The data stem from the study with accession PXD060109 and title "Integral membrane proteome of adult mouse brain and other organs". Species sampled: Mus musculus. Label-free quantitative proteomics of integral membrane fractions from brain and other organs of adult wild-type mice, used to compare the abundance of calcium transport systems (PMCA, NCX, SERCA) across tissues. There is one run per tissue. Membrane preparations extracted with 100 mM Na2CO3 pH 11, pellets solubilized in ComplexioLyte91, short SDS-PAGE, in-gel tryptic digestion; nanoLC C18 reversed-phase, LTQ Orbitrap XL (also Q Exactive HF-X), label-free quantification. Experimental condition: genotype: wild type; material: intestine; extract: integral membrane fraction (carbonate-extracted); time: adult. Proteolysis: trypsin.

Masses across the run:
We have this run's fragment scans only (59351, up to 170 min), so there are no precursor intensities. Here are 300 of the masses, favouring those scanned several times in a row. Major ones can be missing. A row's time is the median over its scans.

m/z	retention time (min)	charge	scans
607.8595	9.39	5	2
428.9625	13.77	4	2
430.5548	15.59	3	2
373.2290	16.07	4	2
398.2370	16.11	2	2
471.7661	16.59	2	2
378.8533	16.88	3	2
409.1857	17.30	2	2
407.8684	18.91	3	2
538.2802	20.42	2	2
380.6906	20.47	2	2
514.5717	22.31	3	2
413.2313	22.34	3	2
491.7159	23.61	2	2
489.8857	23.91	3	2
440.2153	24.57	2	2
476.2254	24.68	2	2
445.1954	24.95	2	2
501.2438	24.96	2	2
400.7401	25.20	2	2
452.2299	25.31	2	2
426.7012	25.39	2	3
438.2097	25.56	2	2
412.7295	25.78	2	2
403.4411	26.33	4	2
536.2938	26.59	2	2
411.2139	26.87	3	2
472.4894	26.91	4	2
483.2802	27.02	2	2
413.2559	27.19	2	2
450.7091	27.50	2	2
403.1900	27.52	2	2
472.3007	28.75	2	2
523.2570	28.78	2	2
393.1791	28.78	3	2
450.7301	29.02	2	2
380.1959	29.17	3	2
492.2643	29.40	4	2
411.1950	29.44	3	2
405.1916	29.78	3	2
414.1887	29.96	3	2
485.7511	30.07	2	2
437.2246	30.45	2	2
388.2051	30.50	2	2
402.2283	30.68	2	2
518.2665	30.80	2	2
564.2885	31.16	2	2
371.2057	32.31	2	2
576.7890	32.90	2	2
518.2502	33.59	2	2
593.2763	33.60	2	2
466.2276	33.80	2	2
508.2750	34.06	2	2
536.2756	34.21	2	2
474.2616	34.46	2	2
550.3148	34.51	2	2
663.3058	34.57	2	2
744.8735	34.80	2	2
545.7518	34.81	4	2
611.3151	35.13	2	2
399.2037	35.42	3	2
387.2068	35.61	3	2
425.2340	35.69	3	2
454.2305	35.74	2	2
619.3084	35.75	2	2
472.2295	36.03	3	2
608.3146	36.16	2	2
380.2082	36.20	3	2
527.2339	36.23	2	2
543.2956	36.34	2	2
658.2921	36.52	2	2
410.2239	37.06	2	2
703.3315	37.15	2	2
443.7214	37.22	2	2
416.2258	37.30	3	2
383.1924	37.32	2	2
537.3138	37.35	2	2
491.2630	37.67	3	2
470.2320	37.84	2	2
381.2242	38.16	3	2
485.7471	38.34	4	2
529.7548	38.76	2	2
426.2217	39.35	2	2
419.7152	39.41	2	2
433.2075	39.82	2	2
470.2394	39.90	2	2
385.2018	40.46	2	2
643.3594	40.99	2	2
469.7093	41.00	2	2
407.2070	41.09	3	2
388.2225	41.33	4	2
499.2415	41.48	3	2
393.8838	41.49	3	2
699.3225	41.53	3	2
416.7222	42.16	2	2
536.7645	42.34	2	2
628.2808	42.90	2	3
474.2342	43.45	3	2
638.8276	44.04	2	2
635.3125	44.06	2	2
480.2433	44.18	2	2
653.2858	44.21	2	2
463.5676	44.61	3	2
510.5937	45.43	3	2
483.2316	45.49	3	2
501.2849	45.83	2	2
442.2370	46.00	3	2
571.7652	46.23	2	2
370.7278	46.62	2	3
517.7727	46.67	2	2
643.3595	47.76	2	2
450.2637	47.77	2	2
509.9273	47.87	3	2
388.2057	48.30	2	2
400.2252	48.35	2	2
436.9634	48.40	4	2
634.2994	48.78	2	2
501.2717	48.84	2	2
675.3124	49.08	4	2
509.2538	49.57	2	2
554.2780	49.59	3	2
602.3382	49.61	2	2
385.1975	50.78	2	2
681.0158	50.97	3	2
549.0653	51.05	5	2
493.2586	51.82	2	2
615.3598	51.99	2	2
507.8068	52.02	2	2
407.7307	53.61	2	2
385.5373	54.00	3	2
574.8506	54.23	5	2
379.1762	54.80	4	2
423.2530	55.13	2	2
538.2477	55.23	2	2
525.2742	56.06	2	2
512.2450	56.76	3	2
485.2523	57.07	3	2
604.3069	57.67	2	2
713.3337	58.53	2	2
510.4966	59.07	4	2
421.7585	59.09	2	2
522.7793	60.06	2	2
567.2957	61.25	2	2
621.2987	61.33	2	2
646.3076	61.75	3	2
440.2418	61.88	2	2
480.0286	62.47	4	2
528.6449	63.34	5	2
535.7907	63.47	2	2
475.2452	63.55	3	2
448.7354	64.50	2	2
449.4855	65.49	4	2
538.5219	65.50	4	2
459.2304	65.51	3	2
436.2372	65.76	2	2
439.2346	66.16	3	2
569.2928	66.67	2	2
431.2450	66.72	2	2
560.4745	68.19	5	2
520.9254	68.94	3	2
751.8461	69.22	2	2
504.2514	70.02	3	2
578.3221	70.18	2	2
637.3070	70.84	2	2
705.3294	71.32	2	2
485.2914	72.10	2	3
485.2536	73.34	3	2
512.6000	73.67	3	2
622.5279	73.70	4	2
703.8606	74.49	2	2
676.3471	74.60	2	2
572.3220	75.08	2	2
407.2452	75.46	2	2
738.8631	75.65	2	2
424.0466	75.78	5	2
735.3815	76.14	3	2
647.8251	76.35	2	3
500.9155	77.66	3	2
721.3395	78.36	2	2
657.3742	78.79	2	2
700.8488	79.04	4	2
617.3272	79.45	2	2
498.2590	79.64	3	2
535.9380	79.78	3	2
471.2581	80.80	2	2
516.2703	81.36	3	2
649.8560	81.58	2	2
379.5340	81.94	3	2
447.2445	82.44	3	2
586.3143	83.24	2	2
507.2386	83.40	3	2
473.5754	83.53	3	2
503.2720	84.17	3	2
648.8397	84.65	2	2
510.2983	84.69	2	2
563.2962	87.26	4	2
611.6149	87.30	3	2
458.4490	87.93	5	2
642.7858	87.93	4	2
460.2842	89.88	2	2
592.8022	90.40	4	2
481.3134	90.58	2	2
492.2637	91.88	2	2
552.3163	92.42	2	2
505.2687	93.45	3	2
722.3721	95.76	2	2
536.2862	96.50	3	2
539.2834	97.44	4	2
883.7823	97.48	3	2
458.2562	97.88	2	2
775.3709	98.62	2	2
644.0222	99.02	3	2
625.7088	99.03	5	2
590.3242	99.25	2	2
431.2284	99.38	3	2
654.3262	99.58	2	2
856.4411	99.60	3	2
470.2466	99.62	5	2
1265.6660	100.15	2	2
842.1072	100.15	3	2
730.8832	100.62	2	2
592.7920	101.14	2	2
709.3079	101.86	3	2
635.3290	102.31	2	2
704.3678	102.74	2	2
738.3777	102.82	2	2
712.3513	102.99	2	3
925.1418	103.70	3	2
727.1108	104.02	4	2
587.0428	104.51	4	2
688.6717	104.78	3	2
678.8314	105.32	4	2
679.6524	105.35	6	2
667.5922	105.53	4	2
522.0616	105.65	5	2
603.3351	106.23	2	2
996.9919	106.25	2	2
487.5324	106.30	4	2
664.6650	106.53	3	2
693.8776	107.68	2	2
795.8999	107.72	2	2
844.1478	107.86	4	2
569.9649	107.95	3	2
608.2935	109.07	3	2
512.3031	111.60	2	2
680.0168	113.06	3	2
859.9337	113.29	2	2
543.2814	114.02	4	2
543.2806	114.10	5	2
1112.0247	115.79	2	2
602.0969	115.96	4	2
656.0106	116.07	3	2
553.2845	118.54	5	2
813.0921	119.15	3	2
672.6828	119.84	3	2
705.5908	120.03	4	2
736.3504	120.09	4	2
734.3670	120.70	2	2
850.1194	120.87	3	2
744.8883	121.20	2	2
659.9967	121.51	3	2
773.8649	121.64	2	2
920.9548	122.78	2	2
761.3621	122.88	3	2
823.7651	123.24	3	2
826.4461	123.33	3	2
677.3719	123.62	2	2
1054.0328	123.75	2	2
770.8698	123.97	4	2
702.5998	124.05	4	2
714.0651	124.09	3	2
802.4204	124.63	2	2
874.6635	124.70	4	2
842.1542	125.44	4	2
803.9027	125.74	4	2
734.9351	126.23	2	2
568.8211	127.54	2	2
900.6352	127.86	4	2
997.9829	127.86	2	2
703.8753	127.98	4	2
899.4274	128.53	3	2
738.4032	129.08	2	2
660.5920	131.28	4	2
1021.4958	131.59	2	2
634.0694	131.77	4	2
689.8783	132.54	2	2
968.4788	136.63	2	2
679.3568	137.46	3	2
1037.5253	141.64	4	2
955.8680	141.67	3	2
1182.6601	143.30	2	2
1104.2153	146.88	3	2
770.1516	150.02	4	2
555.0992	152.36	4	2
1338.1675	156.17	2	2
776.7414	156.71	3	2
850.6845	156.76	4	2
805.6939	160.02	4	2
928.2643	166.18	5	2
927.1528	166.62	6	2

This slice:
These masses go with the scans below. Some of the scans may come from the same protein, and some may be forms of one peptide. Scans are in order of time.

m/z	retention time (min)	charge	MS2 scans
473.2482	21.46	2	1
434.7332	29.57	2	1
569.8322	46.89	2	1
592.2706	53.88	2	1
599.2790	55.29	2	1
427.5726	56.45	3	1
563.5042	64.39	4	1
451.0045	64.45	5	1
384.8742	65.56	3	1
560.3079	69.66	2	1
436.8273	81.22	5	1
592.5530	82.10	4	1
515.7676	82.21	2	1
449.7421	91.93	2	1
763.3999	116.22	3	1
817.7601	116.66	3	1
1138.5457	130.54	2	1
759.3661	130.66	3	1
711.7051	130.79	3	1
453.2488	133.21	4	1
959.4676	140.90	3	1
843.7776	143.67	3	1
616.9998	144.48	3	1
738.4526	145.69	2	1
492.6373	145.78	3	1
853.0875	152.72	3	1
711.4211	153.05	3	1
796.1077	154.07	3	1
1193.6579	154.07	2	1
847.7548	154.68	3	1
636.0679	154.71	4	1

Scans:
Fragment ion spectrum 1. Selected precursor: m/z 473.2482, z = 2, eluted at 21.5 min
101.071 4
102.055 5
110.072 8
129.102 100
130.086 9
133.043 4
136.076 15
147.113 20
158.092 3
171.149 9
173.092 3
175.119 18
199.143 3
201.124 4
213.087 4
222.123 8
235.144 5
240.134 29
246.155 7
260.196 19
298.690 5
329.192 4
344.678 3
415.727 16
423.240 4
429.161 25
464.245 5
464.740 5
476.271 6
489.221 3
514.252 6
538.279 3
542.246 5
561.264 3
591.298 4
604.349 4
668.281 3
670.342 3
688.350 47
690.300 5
Putative IDs:
- EKPDTDIK (0.99)
Interpreted peaks:
* 147.113 = y1 +K
* 260.196 = y2 +I
* 476.271 = y4 +TD
* 591.298 = y5 +D
* 688.350 = y6 +P
* 344.678 = y6++
* 129.102 = y1-H2O
* 130.086 = y1-NH3
* 670.342 = y6-H2O
* 240.134 = b2-H2O
* 668.281 = b6-H2O
* 102.055 = a1
* 464.245 = precursor-H2O++
* 429.161 = internal PDTD
* 542.246 = internal PDTDI

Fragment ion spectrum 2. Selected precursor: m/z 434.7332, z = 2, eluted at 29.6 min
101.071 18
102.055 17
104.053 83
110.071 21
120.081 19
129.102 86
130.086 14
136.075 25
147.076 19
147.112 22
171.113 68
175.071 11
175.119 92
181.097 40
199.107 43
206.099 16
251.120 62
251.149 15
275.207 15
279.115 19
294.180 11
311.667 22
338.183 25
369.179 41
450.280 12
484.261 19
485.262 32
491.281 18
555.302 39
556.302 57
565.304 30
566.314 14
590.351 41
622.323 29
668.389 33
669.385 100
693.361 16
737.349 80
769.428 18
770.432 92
Putative IDs:
- MFVSEKK (0.90)
Interpreted peaks:
* 147.112 = y1 +K
* 275.207 = y2 +K
* 491.281 = y4 +SE
* 590.351 = y5 +V
* 279.115 = b2 +MF
* 129.102 = y1-H2O
* 130.086 = y1-NH3
* 251.120 = a2
* 102.055 = imm. E
* 104.053 = imm. M
* 120.081 = imm. F

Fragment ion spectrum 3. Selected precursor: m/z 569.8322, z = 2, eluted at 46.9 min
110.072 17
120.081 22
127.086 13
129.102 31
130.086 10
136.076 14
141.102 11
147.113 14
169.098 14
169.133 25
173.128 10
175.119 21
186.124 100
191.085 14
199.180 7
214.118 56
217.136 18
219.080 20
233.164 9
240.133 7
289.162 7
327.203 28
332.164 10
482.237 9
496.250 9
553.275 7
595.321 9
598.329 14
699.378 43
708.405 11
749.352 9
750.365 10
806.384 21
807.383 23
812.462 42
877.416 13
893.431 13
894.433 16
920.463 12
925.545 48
Putative IDs:
- NVLLTSGHVAK (0.99)
Interpreted peaks:
* 147.113 = y1 +K
* 598.329 = y6
* 699.378 = y7 +T
* 812.462 = y8 +L
* 925.545 = y9 +L
* 214.118 = b2 +NV
* 327.203 = b3 +L
* 129.102 = y1-H2O
* 130.086 = y1-NH3
* 186.124 = a2
* 110.072 = imm. H

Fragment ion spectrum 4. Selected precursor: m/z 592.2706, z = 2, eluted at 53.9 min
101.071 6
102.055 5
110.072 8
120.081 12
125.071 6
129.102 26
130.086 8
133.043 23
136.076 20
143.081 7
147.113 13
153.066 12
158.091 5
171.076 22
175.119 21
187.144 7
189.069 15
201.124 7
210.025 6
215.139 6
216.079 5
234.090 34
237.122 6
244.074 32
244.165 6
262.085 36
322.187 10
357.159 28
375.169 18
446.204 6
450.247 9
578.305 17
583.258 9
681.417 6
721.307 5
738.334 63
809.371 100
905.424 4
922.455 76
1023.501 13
Putative IDs:
- C(cam)TLAC(cam)QQFR (0.99)
Interpreted peaks:
* 175.119 = y1 +R
* 322.187 = y2 +F
* 450.247 = y3 +Q
* 578.305 = y4 +Q
* 738.334 = y5 +C(cam)
* 809.371 = y6 +A
* 922.455 = y7 +L
* 1023.501 = y8 +T
* 262.085 = b2 +C(cam)T
* 375.169 = b3 +L
* 446.204 = b4 +A
* 158.091 = y1-NH3
* 721.307 = y5-NH3
* 905.424 = y7-NH3
* 244.074 = b2-H2O
* 357.159 = b3-H2O
* 133.043 = a1
* 234.090 = a2
* 187.144 = internal TL-CO
* 215.139 = internal TL
* 101.071 = imm. Q
* 120.081 = imm. F

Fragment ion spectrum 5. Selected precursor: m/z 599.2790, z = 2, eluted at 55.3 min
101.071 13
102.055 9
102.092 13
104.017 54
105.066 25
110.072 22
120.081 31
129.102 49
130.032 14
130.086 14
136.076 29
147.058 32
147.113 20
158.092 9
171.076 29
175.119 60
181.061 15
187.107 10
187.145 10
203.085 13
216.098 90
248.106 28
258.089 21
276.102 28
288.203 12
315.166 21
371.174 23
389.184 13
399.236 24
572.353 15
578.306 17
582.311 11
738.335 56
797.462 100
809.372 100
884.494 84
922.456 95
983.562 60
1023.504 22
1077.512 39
Compared with scan 4, the neutral mass is about 14.02 Da heavier. Shared peaks include scan 4's y1, y4, y5, y6, y7 and y8. Shifted by that mass: that scan's b2 to 276.102, b3 to 389.184.
Putative IDs:
- C(pam)TLAC(cam)QQFR (0.90)
Interpreted peaks:
* 175.119 = y1 +R
* 578.306 = y4 +QQF
* 738.335 = y5 +C(cam)
* 809.372 = y6 +A
* 922.456 = y7 +L
* 1023.504 = y8 +T
* 276.102 = b2 +C(pam)T
* 389.184 = b3 +L
* 158.092 = y1-NH3
* 258.089 = b2-H2O
* 371.174 = b3-H2O
* 147.058 = a1
* 248.106 = a2
* 101.071 = imm. Q
* 120.081 = imm. F

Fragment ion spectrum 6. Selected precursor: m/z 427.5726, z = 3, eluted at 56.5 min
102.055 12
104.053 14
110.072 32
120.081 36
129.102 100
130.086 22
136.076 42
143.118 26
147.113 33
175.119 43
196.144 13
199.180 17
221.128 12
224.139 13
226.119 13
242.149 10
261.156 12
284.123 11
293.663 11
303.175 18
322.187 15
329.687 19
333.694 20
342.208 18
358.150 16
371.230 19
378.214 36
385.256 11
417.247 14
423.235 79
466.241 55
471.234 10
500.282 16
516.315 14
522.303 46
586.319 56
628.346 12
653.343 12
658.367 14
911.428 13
Putative IDs:
- KLKEEMVTFR (0.99)
Interpreted peaks:
* 175.119 = y1 +R
* 322.187 = y2 +F
* 423.235 = y3 +T
* 522.303 = y4 +V
* 653.343 = y5 +M
* 911.428 = y7 +EE
* 371.230 = internal LKE
* 102.055 = imm. E
* 104.053 = imm. M
* 120.081 = imm. F
Probably mixed in: GHYLC(cam)SVYGAR (3+, m/z 428.20): y3 303.175, b3 358.150, y4 466.241, b4 471.234

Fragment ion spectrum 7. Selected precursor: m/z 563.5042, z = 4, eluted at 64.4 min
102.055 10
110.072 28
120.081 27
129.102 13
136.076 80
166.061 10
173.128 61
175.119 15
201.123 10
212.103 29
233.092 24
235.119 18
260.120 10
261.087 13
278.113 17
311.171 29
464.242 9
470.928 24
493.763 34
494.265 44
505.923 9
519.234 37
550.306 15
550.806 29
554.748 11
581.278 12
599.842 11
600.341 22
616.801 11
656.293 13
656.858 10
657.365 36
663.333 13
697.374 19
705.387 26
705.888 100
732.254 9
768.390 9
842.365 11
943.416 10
Putative IDs:
- SIPHNC(cam)YEIGHTWHPSC(cam)R (0.90)
Interpreted peaks:
* 175.119 = y1 +R
* 519.234 = y4 +PSC(cam)
* 260.120 = y4++
* 656.293 = y5 +H
* 842.365 = y6 +W
* 943.416 = y7 +T
* 201.123 = b2 +SI
* 173.128 = a2
* 102.055 = imm. E
* 110.072 = imm. H
* 136.076 = imm. Y

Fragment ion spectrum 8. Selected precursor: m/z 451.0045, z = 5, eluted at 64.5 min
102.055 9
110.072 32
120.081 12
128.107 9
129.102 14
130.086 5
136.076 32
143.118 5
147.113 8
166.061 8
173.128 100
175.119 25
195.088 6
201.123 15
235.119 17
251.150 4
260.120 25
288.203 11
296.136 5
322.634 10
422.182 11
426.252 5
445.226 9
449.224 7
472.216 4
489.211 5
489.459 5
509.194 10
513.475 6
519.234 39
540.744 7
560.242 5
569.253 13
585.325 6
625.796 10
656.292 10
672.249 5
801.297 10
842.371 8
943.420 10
The same neutral mass as scan 7, at another charge and at about the same time. Shared peaks include scan 7's b2, y1, y4, y4++, y5, y6 and y7.
Putative IDs:
- SIPHNC(cam)YEIGHTWHPSC(cam)R (0.99)
Interpreted peaks:
* 175.119 = y1 +R
* 422.182 = y3 +SC(cam)
* 519.234 = y4 +P
* 260.120 = y4++
* 656.292 = y5 +H
* 842.371 = y6 +W
* 943.420 = y7 +T
* 472.216 = y7++
* 540.744 = y8++ +H
* 569.253 = y9++ +G
* 625.796 = y10++ +I
* 201.123 = b2 +SI
* 173.128 = a2
* 195.088 = internal GH
* 235.119 = internal PH
* 296.136 = internal GHT
* 509.194 = internal PHNC(cam)
* 801.297 = internal PHNC(cam)YE
* 102.055 = imm. E
* 110.072 = imm. H
* 136.076 = imm. Y

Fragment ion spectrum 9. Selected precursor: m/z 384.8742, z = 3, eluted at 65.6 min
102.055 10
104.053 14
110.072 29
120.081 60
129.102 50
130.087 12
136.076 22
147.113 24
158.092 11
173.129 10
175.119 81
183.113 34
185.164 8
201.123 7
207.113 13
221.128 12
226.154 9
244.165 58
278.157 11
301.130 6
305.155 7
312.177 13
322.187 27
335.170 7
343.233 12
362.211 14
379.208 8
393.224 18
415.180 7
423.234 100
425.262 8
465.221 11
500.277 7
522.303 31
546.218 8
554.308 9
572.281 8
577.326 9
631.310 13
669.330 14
Relative to scan 6, the neutral mass is about 128.10 Da lighter. Shared peaks include that scan's y1, y2, y3 and y4.
Putative IDs:
- LKEEMVTFR (0.98)
Interpreted peaks:
* 175.119 = y1 +R
* 322.187 = y2 +F
* 423.234 = y3 +T
* 522.303 = y4 +V
* 631.310 = b5
* 158.092 = y1-NH3
* 343.233 = a3
* 173.129 = internal VT-CO
* 183.113 = internal VT-H2O
* 201.123 = internal VT
* 102.055 = imm. E
* 104.053 = imm. M
* 120.081 = imm. F

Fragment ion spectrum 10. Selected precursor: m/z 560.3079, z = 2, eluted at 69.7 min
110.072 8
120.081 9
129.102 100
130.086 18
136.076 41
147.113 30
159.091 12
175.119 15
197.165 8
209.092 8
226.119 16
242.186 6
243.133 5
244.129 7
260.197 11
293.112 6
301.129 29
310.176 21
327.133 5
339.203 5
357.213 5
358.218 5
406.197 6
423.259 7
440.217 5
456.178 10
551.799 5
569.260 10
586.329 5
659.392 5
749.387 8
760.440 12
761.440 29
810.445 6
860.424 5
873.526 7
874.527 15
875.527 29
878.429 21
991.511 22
Putative IDs:
- KLEYYLYK (0.99)
Interpreted peaks:
* 147.113 = y1 +K
* 310.176 = y2 +Y
* 423.259 = y3 +L
* 586.329 = y4 +Y
* 749.387 = y5 +Y
* 878.429 = y6 +E
* 991.511 = y7 +L
* 242.186 = b2 +KL
* 810.445 = b6
* 129.102 = y1-H2O
* 130.086 = y1-NH3
* 860.424 = y6-H2O
* 551.799 = precursor-NH3++
* 406.197 = internal LEY
* 440.217 = internal YYL
* 456.178 = internal EYY
* 569.260 = internal LEYY
* 136.076 = imm. Y

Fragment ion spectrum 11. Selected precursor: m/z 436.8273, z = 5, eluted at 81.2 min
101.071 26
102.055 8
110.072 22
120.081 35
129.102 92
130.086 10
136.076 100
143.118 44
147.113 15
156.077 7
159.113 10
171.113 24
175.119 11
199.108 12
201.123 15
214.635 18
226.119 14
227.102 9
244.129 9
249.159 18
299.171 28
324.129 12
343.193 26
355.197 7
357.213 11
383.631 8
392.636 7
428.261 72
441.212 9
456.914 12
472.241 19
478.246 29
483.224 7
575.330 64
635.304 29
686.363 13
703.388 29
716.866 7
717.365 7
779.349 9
Putative IDs:
- LYDKIDPEKLSVNSHFM(ox)K (0.90)
Interpreted peaks:
* 147.113 = y1 +K
* 441.212 = y3 +FM(ox)
* 779.349 = y6 +NSH
* 483.224 = y8++ +SV
* 716.866 = y12++
* 478.246 = y12+++
* 129.102 = y1-H2O
* 130.086 = y1-NH3
* 249.159 = a2
* 355.197 = internal PEK
* 357.213 = internal DKI
* 472.241 = internal DKID
* 102.055 = imm. E
* 110.072 = imm. H
* 120.081 = imm. F
* 136.076 = imm. Y
* 717.365 = y12++ iso1

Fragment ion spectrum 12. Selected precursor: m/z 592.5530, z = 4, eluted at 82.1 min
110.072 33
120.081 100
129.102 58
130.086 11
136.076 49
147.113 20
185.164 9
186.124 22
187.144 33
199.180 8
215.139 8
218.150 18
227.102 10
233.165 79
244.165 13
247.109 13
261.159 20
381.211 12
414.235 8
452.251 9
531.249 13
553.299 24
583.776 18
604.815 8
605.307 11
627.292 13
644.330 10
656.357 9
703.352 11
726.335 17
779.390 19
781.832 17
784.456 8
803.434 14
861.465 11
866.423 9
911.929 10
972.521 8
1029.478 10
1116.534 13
Putative IDs:
- FIVGKEEIPTHSYSPETAYAK (0.99)
Interpreted peaks:
* 147.113 = y1 +K
* 218.150 = y2 +A
* 381.211 = y3 +Y
* 452.251 = y4 +A
* 553.299 = y5 +T
* 779.390 = y7 +PE
* 866.423 = y8 +S
* 1029.478 = y9 +Y
* 1116.534 = y10 +S
* 627.292 = y11++ +H
* 726.335 = y13++ +PT
* 911.929 = y16++ +EEI
* 261.159 = b2 +FI
* 803.434 = b7
* 129.102 = y1-H2O
* 130.086 = y1-NH3
* 233.165 = a2
* 186.124 = internal GK
* 227.102 = internal PE
* 414.235 = internal VGKE
* 110.072 = imm. H
* 120.081 = imm. F
* 136.076 = imm. Y

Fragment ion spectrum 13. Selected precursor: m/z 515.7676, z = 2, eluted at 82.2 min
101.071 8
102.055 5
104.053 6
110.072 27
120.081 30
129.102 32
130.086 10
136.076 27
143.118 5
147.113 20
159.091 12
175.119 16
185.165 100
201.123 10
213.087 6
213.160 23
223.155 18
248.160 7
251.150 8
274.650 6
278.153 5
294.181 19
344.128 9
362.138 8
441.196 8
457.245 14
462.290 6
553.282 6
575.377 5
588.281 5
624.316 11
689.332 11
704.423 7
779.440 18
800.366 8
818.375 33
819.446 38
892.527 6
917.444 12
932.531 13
Putative IDs:
- LVETMYFK (0.99)
Interpreted peaks:
* 147.113 = y1 +K
* 294.181 = y2 +F
* 457.245 = y3 +Y
* 588.281 = y4 +M
* 689.332 = y5 +T
* 818.375 = y6 +E
* 917.444 = y7 +V
* 213.160 = b2 +LV
* 129.102 = y1-H2O
* 130.086 = y1-NH3
* 800.366 = y6-H2O
* 185.165 = a2
* 344.128 = internal ETM-H2O
* 362.138 = internal ETM
* 102.055 = imm. E
* 104.053 = imm. M
* 120.081 = imm. F
* 136.076 = imm. Y
Probably mixed in: VLDELTLTK (2+, m/z 516.30): y2 248.160, y4 462.290, y5 575.377, y6 704.423, y7 819.446, y8 932.531

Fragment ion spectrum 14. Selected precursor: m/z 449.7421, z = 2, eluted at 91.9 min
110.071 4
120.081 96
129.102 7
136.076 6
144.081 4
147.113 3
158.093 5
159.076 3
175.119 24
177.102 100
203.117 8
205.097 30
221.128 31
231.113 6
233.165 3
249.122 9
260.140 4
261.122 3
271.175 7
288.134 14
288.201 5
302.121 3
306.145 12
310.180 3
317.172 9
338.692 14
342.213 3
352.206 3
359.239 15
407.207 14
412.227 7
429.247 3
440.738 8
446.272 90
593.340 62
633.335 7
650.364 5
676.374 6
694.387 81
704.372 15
Putative IDs:
- GFTFSALR (0.99)
Interpreted peaks:
* 175.119 = y1 +R
* 288.201 = y2 +L
* 359.239 = y3 +A
* 446.272 = y4 +S
* 593.340 = y5 +F
* 694.387 = y6 +T
* 205.097 = b2 +GF
* 306.145 = b3 +T
* 158.093 = y1-NH3
* 271.175 = y2-NH3
* 342.213 = y3-NH3
* 429.247 = y4-NH3
* 676.374 = y6-H2O
* 338.692 = y6-H2O++
* 412.227 = y7-H2O++
* 288.134 = b3-H2O
* 177.102 = a2
* 440.738 = precursor-H2O++
* 159.076 = internal SA
* 221.128 = internal FT-CO
* 231.113 = internal FT-H2O
* 249.122 = internal FT
* 120.081 = imm. F

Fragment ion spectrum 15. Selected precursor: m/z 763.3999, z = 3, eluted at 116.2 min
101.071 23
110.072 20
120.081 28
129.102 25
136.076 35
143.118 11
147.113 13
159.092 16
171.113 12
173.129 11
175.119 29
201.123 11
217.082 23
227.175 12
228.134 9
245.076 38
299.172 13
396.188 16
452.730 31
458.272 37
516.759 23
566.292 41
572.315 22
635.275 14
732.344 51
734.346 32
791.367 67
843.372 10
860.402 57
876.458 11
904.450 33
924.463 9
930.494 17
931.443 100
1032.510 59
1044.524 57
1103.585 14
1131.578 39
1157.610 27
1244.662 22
Putative IDs:
- RDYEAVGIQVLLAQC(cam)NPSVR (0.99)
Interpreted peaks:
* 175.119 = y1 +R
* 458.272 = y4 +PSV
* 572.315 = y5 +N
* 732.344 = y6 +C(cam)
* 860.402 = y7 +Q
* 931.443 = y8 +A
* 1044.524 = y9 +L
* 1157.610 = y10 +L
* 635.275 = b5
* 734.346 = b6 +V
* 791.367 = b7 +G
* 396.188 = b7++
* 904.450 = b8 +I
* 452.730 = b8++
* 1032.510 = b9 +Q
* 516.759 = b9++
* 1131.578 = b10 +V
* 566.292 = b10++
* 1244.662 = b11 +L
* 843.372 = y7-NH3
* 876.458 = a8
* 1103.585 = a10
* 143.118 = internal AV-CO
* 171.113 = internal AV
* 227.175 = internal LL
* 228.134 = internal QV
* 299.172 = internal GIQ
* 101.071 = imm. Q
* 136.076 = imm. Y

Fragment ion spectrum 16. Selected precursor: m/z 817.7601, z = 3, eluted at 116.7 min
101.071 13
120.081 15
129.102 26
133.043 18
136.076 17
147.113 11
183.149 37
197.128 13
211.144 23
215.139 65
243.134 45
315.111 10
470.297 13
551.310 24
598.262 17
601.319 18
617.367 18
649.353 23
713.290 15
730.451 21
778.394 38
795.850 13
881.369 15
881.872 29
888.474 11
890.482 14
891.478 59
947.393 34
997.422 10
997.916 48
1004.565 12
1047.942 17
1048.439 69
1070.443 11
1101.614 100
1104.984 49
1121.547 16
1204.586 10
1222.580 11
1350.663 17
Putative IDs:
- KLEVFLC(cam)C(cam)ATQPIIESSTNIK (0.99)
Interpreted peaks:
* 147.113 = y1 +K
* 649.353 = y6
* 778.394 = y7 +E
* 891.478 = y8 +I
* 1004.565 = y9 +I
* 1101.614 = y10 +P
* 551.310 = y10++
* 470.297 = b4
* 617.367 = b5 +F
* 730.451 = b6 +L
* 890.482 = b7 +C(cam)
* 1121.547 = b9 +C(cam)A
* 1350.663 = b11 +TQ
* 129.102 = y1-H2O
* 1204.586 = b10-H2O
* 101.071 = imm. Q
* 120.081 = imm. F
* 133.043 = imm. C(cam)

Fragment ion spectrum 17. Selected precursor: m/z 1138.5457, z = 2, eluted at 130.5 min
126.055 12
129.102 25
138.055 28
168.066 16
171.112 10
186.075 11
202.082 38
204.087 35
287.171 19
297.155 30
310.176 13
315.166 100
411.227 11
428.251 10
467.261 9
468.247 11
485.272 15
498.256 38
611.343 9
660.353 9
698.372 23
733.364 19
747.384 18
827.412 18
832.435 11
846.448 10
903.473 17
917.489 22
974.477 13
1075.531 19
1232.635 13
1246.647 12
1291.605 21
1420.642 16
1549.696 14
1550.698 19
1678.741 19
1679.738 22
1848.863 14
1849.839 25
Putative IDs:
- NSLLGLEEESETFESISTYK (0.99)
Interpreted peaks:
* 310.176 = y2 +YK
* 411.227 = y3 +T
* 498.256 = y4 +S
* 611.343 = y5 +I
* 698.372 = y6 +S
* 827.412 = y7 +E
* 974.477 = y8 +F
* 1075.531 = y9 +T
* 1291.605 = y11 +SE
* 1420.642 = y12 +E
* 1549.696 = y13 +E
* 1678.741 = y14 +E
* 202.082 = b2 +NS
* 315.166 = b3 +L
* 428.251 = b4 +L
* 485.272 = b5 +G
* 129.102 = y1-H2O
* 297.155 = b3-H2O
* 467.261 = b5-H2O
* 468.247 = b5-NH3
* 287.171 = a3
* 171.112 = internal LG
* 1550.698 = y13 iso1
* 1679.738 = y14 iso1

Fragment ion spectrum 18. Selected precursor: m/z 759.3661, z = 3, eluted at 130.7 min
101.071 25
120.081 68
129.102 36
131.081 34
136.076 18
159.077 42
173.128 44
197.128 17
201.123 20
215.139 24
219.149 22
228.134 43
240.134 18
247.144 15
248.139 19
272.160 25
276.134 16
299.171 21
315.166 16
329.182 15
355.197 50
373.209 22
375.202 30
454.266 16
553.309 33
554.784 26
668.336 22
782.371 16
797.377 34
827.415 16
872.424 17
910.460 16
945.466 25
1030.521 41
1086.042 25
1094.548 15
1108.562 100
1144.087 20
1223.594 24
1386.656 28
Putative IDs:
- NSLLGLEEESETFESISTYK (0.60)
- none of these (0.40)
Interpreted peaks:
* 827.415 = y7
* 315.166 = b3 +NSL
* 129.102 = y1-H2O
* 120.081 = imm. F
* 136.076 = imm. Y
Probably mixed in: SALTVQFVQGIFVEKYDPTIEDSYRK (4+, m/z 759.14): b2 159.077, b3 272.160, b4 373.209, y4 553.309, y5 668.336, y6 797.377, y7 910.460, y9 1108.562, y10 1223.594, y11 1386.656

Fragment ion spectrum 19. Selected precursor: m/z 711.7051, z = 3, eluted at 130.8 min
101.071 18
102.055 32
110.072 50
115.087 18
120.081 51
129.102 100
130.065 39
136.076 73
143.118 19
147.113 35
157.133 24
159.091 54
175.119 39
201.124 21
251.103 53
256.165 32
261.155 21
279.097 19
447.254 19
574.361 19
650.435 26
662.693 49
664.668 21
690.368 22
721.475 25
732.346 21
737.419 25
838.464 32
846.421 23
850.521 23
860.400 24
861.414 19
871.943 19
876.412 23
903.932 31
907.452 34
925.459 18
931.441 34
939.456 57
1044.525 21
Putative IDs:
- DYEAVGIQVLLAQC(cam)NPSVR isolated at M+1 (0.85)
- none of these (0.15)
Interpreted peaks:
* 175.119 = y1 +R
* 732.346 = y6
* 860.400 = y7 +Q
* 931.441 = y8 +A
* 1044.525 = y9 +L
* 279.097 = b2 +DY
* 876.412 = b8
* 251.103 = a2
* 101.071 = imm. Q
* 102.055 = imm. E
* 136.076 = imm. Y

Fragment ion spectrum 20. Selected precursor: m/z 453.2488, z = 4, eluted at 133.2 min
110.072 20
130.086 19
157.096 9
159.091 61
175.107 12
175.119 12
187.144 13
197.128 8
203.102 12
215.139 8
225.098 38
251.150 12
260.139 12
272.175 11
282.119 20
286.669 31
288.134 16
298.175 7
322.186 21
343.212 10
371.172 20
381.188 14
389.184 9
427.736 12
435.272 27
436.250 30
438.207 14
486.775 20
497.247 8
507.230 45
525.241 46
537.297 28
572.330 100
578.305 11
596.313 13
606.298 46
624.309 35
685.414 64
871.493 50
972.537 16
Putative IDs:
- SHGVGSVITTWIHIFR (0.99)
Interpreted peaks:
* 175.119 = y1 +R
* 322.186 = y2 +F
* 435.272 = y3 +I
* 572.330 = y4 +H
* 286.669 = y4++
* 685.414 = y5 +I
* 343.212 = y5++
* 871.493 = y6 +W
* 436.250 = y6++
* 972.537 = y7 +T
* 486.775 = y7++
* 537.297 = y8++ +T
* 225.098 = b2 +SH
* 282.119 = b3 +G
* 381.188 = b4 +V
* 438.207 = b5 +G
* 525.241 = b6 +S
* 624.309 = b7 +V
* 427.736 = y6-NH3++
* 507.230 = b6-H2O
* 606.298 = b7-H2O
* 497.247 = a6
* 596.313 = a7
* 157.096 = internal GV
* 175.107 = internal TT-CO
* 187.144 = internal IT-CO
* 197.128 = internal IT-H2O
* 203.102 = internal TT
* 215.139 = internal IT
* 251.150 = internal IH
* 260.139 = internal TW-CO
* 288.134 = internal TW
* 371.172 = internal TTW-H2O
* 389.184 = internal TTW
* 110.072 = imm. H
* 159.091 = imm. W

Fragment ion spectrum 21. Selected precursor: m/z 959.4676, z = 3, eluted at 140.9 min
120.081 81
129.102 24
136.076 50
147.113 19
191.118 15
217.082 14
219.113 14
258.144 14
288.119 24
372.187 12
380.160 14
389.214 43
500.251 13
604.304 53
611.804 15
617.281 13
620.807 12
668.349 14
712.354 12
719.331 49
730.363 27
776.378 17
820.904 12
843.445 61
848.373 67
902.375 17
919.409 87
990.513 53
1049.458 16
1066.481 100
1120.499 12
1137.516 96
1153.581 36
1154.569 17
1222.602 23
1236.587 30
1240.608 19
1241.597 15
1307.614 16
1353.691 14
Putative IDs:
- KEEETLLFYSLSEAVAFAEDSQNQK (0.99)
Interpreted peaks:
* 147.113 = y1 +K
* 389.214 = y3 +NQ
* 604.304 = y5 +SQ
* 719.331 = y6 +D
* 848.373 = y7 +E
* 919.409 = y8 +A
* 1066.481 = y9 +F
* 1137.516 = y10 +A
* 1236.587 = y11 +V
* 1307.614 = y12 +A
* 258.144 = b2 +KE
* 617.281 = b5 +EET
* 730.363 = b6 +L
* 843.445 = b7 +L
* 990.513 = b8 +F
* 1153.581 = b9 +Y
* 1240.608 = b10 +S
* 620.807 = b10++
* 1353.691 = b11 +L
* 820.904 = b14++ +SEA
* 129.102 = y1-H2O
* 372.187 = y3-NH3
* 500.251 = y4-NH3
* 1049.458 = y9-NH3
* 1120.499 = y10-NH3
* 712.354 = b6-H2O
* 1222.602 = b10-H2O
* 611.804 = b10-H2O++
* 668.349 = b11-H2O++
* 776.378 = b13-H2O++
* 191.118 = internal AF-CO
* 217.082 = internal SE
* 219.113 = internal AF
* 288.119 = internal SEA
* 120.081 = imm. F
* 136.076 = imm. Y

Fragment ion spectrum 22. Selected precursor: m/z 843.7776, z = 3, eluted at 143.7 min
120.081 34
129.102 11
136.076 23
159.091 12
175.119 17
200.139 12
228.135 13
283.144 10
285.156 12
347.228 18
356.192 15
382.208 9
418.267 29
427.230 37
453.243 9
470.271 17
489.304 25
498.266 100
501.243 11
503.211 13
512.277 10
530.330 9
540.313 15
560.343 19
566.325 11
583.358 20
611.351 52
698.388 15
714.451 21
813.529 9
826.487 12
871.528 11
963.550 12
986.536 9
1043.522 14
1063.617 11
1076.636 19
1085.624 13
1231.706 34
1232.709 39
Putative IDs:
- FYSWTPGFGAALPASYVAILIER (0.90)
Interpreted peaks:
* 175.119 = y1 +R
* 530.330 = y4 +LIE
* 714.451 = y6 +AI
* 1063.617 = y9 +SYV
* 1231.706 = y11 +PA
* 283.144 = a2
* 501.243 = internal PGFGAA
* 120.081 = imm. F
* 136.076 = imm. Y
* 159.091 = imm. W
* 1232.709 = y11 iso1

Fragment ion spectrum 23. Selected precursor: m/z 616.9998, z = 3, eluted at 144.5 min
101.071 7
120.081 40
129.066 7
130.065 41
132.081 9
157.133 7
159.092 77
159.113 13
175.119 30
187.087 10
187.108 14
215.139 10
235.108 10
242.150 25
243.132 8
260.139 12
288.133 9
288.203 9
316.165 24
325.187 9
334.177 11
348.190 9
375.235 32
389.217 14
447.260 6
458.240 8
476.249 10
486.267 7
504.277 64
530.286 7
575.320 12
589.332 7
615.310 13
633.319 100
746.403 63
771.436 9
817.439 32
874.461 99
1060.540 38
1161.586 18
Putative IDs:
- VSFLQITWGALEESLR (0.99)
Interpreted peaks:
* 175.119 = y1 +R
* 288.203 = y2 +L
* 375.235 = y3 +S
* 504.277 = y4 +E
* 633.319 = y5 +E
* 746.403 = y6 +L
* 817.439 = y7 +A
* 874.461 = y8 +G
* 1060.540 = y9 +W
* 1161.586 = y10 +T
* 187.108 = b2 +VS
* 334.177 = b3 +F
* 447.260 = b4 +L
* 575.320 = b5 +Q
* 486.267 = y4-H2O
* 615.310 = y5-H2O
* 316.165 = b3-H2O
* 771.436 = b7-H2O
* 159.113 = a2
* 129.066 = internal GA
* 215.139 = internal IT
* 235.108 = internal SF
* 242.150 = internal LQ
* 243.132 = internal LE
* 260.139 = internal TW-CO
* 288.133 = internal TW
* 348.190 = internal SFL
* 389.217 = internal FLQ
* 458.240 = internal ITWG
* 476.249 = internal SFLQ
* 101.071 = imm. Q
* 120.081 = imm. F
* 159.092 = imm. W

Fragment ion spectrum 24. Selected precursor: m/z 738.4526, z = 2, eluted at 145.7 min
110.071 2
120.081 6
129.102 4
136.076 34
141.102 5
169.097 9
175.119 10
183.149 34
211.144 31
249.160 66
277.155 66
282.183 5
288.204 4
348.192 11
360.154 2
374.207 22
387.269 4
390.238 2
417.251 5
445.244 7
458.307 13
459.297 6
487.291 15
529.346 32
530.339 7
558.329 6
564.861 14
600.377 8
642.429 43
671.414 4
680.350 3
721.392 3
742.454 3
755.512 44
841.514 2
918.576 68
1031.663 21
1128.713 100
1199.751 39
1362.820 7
Putative IDs:
- IYAPLYLIAAVLR (0.99)
Interpreted peaks:
* 175.119 = y1 +R
* 288.204 = y2 +L
* 387.269 = y3 +V
* 458.307 = y4 +A
* 529.346 = y5 +A
* 642.429 = y6 +I
* 755.512 = y7 +L
* 918.576 = y8 +Y
* 1031.663 = y9 +L
* 1128.713 = y10 +P
* 564.861 = y10++
* 1199.751 = y11 +A
* 600.377 = y11++
* 1362.820 = y12 +Y
* 277.155 = b2 +IY
* 348.192 = b3 +A
* 445.244 = b4 +P
* 558.329 = b5 +L
* 721.392 = b6 +Y
* 249.160 = a2
* 417.251 = a4
* 141.102 = internal AP-CO
* 169.097 = internal AP
* 183.149 = internal PL-CO
* 211.144 = internal PL
* 282.183 = internal APL
* 374.207 = internal PLY
* 390.238 = internal LYL
* 487.291 = internal PLYL
* 671.414 = internal PLYLIA
* 136.076 = imm. Y

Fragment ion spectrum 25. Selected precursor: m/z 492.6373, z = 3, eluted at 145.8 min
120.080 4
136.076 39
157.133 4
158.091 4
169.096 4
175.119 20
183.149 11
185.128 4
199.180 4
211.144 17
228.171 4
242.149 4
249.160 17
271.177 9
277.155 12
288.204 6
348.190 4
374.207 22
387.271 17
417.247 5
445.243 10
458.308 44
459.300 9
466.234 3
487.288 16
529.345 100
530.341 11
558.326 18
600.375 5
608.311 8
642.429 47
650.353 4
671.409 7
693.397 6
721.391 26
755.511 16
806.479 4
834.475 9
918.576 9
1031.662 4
Same neutral mass as scan 24, at another charge and at about the same time. Recurring here: scan 24's y3, y4, y5, y6, y7, y8, y9 and y11++.
Putative IDs:
- IYAPLYLIAAVLR (0.99)
Interpreted peaks:
* 175.119 = y1 +R
* 288.204 = y2 +L
* 387.271 = y3 +V
* 458.308 = y4 +A
* 529.345 = y5 +A
* 642.429 = y6 +I
* 755.511 = y7 +L
* 918.576 = y8 +Y
* 1031.662 = y9 +L
* 600.375 = y11++ +AP
* 277.155 = b2 +IY
* 348.190 = b3 +A
* 445.243 = b4 +P
* 558.326 = b5 +L
* 721.391 = b6 +Y
* 834.475 = b7 +L
* 158.091 = y1-NH3
* 271.177 = y2-NH3
* 249.160 = a2
* 417.247 = a4
* 693.397 = a6
* 806.479 = a7
* 157.133 = internal IA-CO
* 169.096 = internal AP
* 183.149 = internal PL-CO
* 185.128 = internal IA
* 211.144 = internal PL
* 242.149 = internal AAV
* 374.207 = internal PLY
* 487.288 = internal PLYL
* 671.409 = internal PLYLIA
* 136.076 = imm. Y

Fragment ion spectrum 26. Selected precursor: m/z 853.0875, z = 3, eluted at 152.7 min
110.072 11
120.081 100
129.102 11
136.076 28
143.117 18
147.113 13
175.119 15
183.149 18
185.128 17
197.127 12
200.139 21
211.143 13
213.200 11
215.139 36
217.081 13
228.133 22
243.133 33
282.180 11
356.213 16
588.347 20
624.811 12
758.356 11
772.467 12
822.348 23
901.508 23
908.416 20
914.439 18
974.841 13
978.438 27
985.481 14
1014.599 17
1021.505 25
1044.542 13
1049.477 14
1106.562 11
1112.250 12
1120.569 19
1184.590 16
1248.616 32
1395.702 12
Putative IDs:
- NLDDELHAIVAGFLAGVSMM(ox)FYK (0.50)
- NLDDELHAIVAGFLAGVSM(ox)MFYK (0.40)
The doubt is over which residue is modified.
Interpreted peaks under the best match:
* 147.113 = y1 +K
* 822.348 = y6
* 978.438 = y8 +GV
* 1049.477 = y9 +A
* 228.133 = b2 +NL
* 908.416 = b8
* 1021.505 = b9 +I
* 1120.569 = b10 +V
* 1248.616 = b12 +AG
* 624.811 = b12++
* 1395.702 = b13 +F
* 129.102 = y1-H2O
* 758.356 = y6-CH4SO
* 914.439 = y8-CH4SO
* 985.481 = y9-CH4SO
* 200.139 = a2
* 185.128 = internal AI
* 215.139 = internal EL-CO
* 243.133 = internal EL
* 110.072 = imm. H
* 120.081 = imm. F
* 136.076 = imm. Y

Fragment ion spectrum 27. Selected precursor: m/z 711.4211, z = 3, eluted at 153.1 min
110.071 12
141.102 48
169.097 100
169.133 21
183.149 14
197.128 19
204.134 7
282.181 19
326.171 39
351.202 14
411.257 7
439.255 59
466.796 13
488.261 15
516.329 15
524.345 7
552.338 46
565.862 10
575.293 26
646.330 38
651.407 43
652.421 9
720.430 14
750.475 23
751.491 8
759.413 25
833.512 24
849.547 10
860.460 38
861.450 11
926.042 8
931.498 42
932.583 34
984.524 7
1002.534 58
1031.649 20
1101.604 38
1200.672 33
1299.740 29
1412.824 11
Putative IDs:
- APIPVELIVVVAATLASHFGK (0.99)
Interpreted peaks:
* 204.134 = y2 +GK
* 351.202 = y3 +F
* 488.261 = y4 +H
* 575.293 = y5 +S
* 646.330 = y6 +A
* 759.413 = y7 +L
* 860.460 = y8 +T
* 931.498 = y9 +A
* 1002.534 = y10 +A
* 1101.604 = y11 +V
* 1200.672 = y12 +V
* 1299.740 = y13 +V
* 1412.824 = y14 +I
* 926.042 = y18++
* 169.097 = b2 +AP
* 282.181 = b3 +I
* 720.430 = b7
* 833.512 = b8 +I
* 932.583 = b9 +V
* 1031.649 = b10 +V
* 984.524 = y10-H2O
* 141.102 = a2
* 169.133 = internal PV-CO
* 197.128 = internal PV
* 326.171 = internal PVE
* 439.255 = internal IPVE
* 552.338 = internal PVELI
* 651.407 = internal PVELIV
* 110.071 = imm. H

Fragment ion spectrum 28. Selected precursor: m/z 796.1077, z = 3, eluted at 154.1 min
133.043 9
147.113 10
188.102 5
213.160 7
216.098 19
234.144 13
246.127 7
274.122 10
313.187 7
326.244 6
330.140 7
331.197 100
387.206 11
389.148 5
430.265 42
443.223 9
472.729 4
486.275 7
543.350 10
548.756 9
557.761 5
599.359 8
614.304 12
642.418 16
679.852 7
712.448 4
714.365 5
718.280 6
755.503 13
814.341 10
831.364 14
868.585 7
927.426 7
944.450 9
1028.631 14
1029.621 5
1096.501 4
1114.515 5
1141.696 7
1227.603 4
Putative IDs:
- NTNIC(cam)DLITSLLC(cam)LLVLVPSK (0.99)
Interpreted peaks:
* 147.113 = y1 +K
* 234.144 = y2 +S
* 331.197 = y3 +P
* 430.265 = y4 +V
* 543.350 = y5 +L
* 642.418 = y6 +V
* 755.503 = y7 +L
* 868.585 = y8 +L
* 1141.696 = y10 +LC(cam)
* 216.098 = b2 +NT
* 330.140 = b3 +N
* 443.223 = b4 +I
* 718.280 = b6 +C(cam)D
* 831.364 = b7 +L
* 944.450 = b8 +I
* 313.187 = y3-H2O
* 814.341 = b7-NH3
* 927.426 = b8-NH3
* 1114.515 = b10-H2O
* 1227.603 = b11-H2O
* 188.102 = a2
* 213.160 = internal LV
* 246.127 = internal IC(cam)-CO
* 274.122 = internal IC(cam)
* 326.244 = internal LLV
* 387.206 = internal LLC(cam)
* 389.148 = internal IC(cam)D
* 486.275 = internal C(cam)LLV
* 133.043 = imm. C(cam)

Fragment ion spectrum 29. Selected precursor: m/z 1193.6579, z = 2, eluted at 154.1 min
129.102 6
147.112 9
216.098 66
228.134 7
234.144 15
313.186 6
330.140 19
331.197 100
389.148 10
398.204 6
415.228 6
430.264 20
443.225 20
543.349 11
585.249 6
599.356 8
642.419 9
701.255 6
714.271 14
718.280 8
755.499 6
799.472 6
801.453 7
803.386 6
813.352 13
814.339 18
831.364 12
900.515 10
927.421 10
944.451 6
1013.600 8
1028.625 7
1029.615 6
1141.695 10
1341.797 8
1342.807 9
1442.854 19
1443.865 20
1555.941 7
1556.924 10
Same neutral mass as scan 28, at another charge and at about the same time. The peaks in common include that scan's y1, y2, y3, y4, y5, y6, y7 and y10.
Putative IDs:
- NTNIC(cam)DLITSLLC(cam)LLVLVPSK (0.99)
Interpreted peaks:
* 147.112 = y1 +K
* 234.144 = y2 +S
* 331.197 = y3 +P
* 430.264 = y4 +V
* 543.349 = y5 +L
* 642.419 = y6 +V
* 755.499 = y7 +L
* 1028.625 = y9 +C(cam)L
* 1141.695 = y10 +L
* 1341.797 = y12 +SL
* 1442.854 = y13 +T
* 1555.941 = y14 +I
* 216.098 = b2 +NT
* 330.140 = b3 +N
* 443.225 = b4 +I
* 718.280 = b6 +C(cam)D
* 831.364 = b7 +L
* 944.451 = b8 +I
* 129.102 = y1-H2O
* 313.186 = y3-H2O
* 585.249 = b5-H2O
* 701.255 = b6-NH3
* 813.352 = b7-H2O
* 814.339 = b7-NH3
* 927.421 = b8-NH3
* 415.228 = a4
* 228.134 = internal NI
* 389.148 = internal IC(cam)D
* 1342.807 = y12 iso1
* 1443.865 = y13 iso1

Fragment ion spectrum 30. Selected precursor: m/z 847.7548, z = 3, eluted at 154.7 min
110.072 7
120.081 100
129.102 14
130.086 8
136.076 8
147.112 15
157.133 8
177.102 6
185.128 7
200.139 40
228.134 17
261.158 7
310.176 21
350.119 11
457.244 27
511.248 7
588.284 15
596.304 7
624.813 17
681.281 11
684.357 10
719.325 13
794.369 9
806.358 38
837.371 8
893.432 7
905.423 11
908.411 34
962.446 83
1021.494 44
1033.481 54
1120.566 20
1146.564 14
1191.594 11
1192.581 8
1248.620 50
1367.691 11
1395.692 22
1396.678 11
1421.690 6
Putative IDs:
- NLDDELHAIVAGFLAGVSMMFYK (0.99)
Interpreted peaks:
* 147.112 = y1 +K
* 310.176 = y2 +Y
* 457.244 = y3 +F
* 588.284 = y4 +M
* 719.325 = y5 +M
* 806.358 = y6 +S
* 905.423 = y7 +V
* 962.446 = y8 +G
* 1033.481 = y9 +A
* 1146.564 = y10 +L
* 1421.690 = y13 +AGF
* 228.134 = b2 +NL
* 837.371 = b7
* 908.411 = b8 +A
* 1021.494 = b9 +I
* 511.248 = b9++
* 1120.566 = b10 +V
* 1191.594 = b11 +A
* 596.304 = b11++
* 1248.620 = b12 +G
* 624.813 = b12++
* 1395.692 = b13 +F
* 129.102 = y1-H2O
* 130.086 = y1-NH3
* 200.139 = a2
* 1367.691 = a13
* 157.133 = internal AI-CO
* 185.128 = internal AI
* 261.158 = internal FL
* 350.119 = internal SMM
* 110.072 = imm. H
* 120.081 = imm. F
* 136.076 = imm. Y

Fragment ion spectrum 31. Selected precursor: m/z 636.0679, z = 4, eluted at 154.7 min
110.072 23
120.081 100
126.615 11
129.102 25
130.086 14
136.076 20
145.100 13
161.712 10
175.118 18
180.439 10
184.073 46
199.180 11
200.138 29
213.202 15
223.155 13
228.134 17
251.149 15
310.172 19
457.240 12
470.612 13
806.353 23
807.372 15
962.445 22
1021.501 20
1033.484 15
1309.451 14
Same neutral mass as scan 30, in a different charge state and at about the same time. The peaks in common include that scan's b2, b9, y2, y3, y6, y8 and y9.
Putative IDs:
- NLDDELHAIVAGFLAGVSMMFYK (0.90)
Interpreted peaks:
* 310.172 = y2 +YK
* 457.240 = y3 +F
* 806.353 = y6 +SMM
* 962.445 = y8 +GV
* 1033.484 = y9 +A
* 228.134 = b2 +NL
* 1021.501 = b9
* 129.102 = y1-H2O
* 130.086 = y1-NH3
* 200.138 = a2
* 223.155 = internal LH-CO
* 251.149 = internal LH
* 110.072 = imm. H
* 120.081 = imm. F
* 136.076 = imm. Y

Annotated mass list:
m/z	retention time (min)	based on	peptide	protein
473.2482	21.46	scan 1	EKPDTDIK	Slc26a2
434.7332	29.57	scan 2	MFVSEKK	Rp2
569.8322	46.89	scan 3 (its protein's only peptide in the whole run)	NVLLTSGHVAK	Csf1r (rests on one peptide)
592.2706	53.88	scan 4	C(cam)TLAC(cam)QQFR	Rp2
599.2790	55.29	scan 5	C(pam)TLAC(cam)QQFR	Rp2
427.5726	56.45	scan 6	KLKEEMVTFR	Slc26a2
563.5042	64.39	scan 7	SIPHNC(cam)YEIGHTWHPSC(cam)R	Tmem135
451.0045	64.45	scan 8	SIPHNC(cam)YEIGHTWHPSC(cam)R	Tmem135
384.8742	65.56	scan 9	LKEEMVTFR	Slc26a2
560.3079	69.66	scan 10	KLEYYLYK	Tmem135
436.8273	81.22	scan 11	LYDKIDPEKLSVNSHFM(ox)K	Ndufab1
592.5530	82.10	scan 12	FIVGKEEIPTHSYSPETAYAK	Tmem135
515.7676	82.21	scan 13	LVETMYFK	Tmem135
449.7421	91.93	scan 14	GFTFSALR	Tmem135
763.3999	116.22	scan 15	RDYEAVGIQVLLAQC(cam)NPSVR	Slc26a2
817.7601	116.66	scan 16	KLEVFLC(cam)C(cam)ATQPIIESSTNIK	Rp2
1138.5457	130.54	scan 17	NSLLGLEEESETFESISTYK	Slc26a2
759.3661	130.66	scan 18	NSLLGLEEESETFESISTYK (uncertain)	Slc26a2, if the peptide is right
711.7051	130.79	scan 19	DYEAVGIQVLLAQC(cam)NPSVR isolated at M+1	Slc26a2
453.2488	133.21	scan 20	SHGVGSVITTWIHIFR	Slc26a2
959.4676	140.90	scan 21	KEEETLLFYSLSEAVAFAEDSQNQK	Slc26a2
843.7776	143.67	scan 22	FYSWTPGFGAALPASYVAILIER	Tmem135
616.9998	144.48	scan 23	VSFLQITWGALEESLR	Tmem135
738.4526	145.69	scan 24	IYAPLYLIAAVLR	Tmem135
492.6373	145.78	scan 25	IYAPLYLIAAVLR	Tmem135
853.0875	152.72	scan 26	NLDDELHAIVAGFLAGVSMM(ox)FYK (site uncertain)	Tmem135
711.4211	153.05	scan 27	APIPVELIVVVAATLASHFGK	Slc26a2
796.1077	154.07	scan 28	NTNIC(cam)DLITSLLC(cam)LLVLVPSK	Slc26a2
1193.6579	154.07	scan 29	NTNIC(cam)DLITSLLC(cam)LLVLVPSK	Slc26a2
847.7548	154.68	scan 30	NLDDELHAIVAGFLAGVSMMFYK	Tmem135
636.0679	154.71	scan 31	NLDDELHAIVAGFLAGVSMMFYK	Tmem135

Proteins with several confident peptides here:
- Scans 1, 6, 9, 15, 17, 19, 20, 21, 27, 28 and 29: 10 peptides of Sulfate transporter (Slc26a2, Q62273). These scans cover residues 60-67, 280-295, 299-319, 331-351, 551-570, 620-629, 672-691 and 702-726 of its 739 residues. Scan 18 may belong here too.
- Scans 2, 4, 5 and 16: 3 peptides of Protein XRP2 (Rp2, Q9EPK2). These scans cover residues 107-115, 121-141 and 321-327 of its 347 residues.
- Scans 7, 8, 10, 12, 13, 14, 22, 23, 24, 25, 26, 30 and 31: 9 peptides of Transmembrane protein 135 (Tmem135, Q9CYV5). These scans cover residues 7-53, 56-63, 96-118, 177-205, 323-345 and 357-364 of its 458 residues.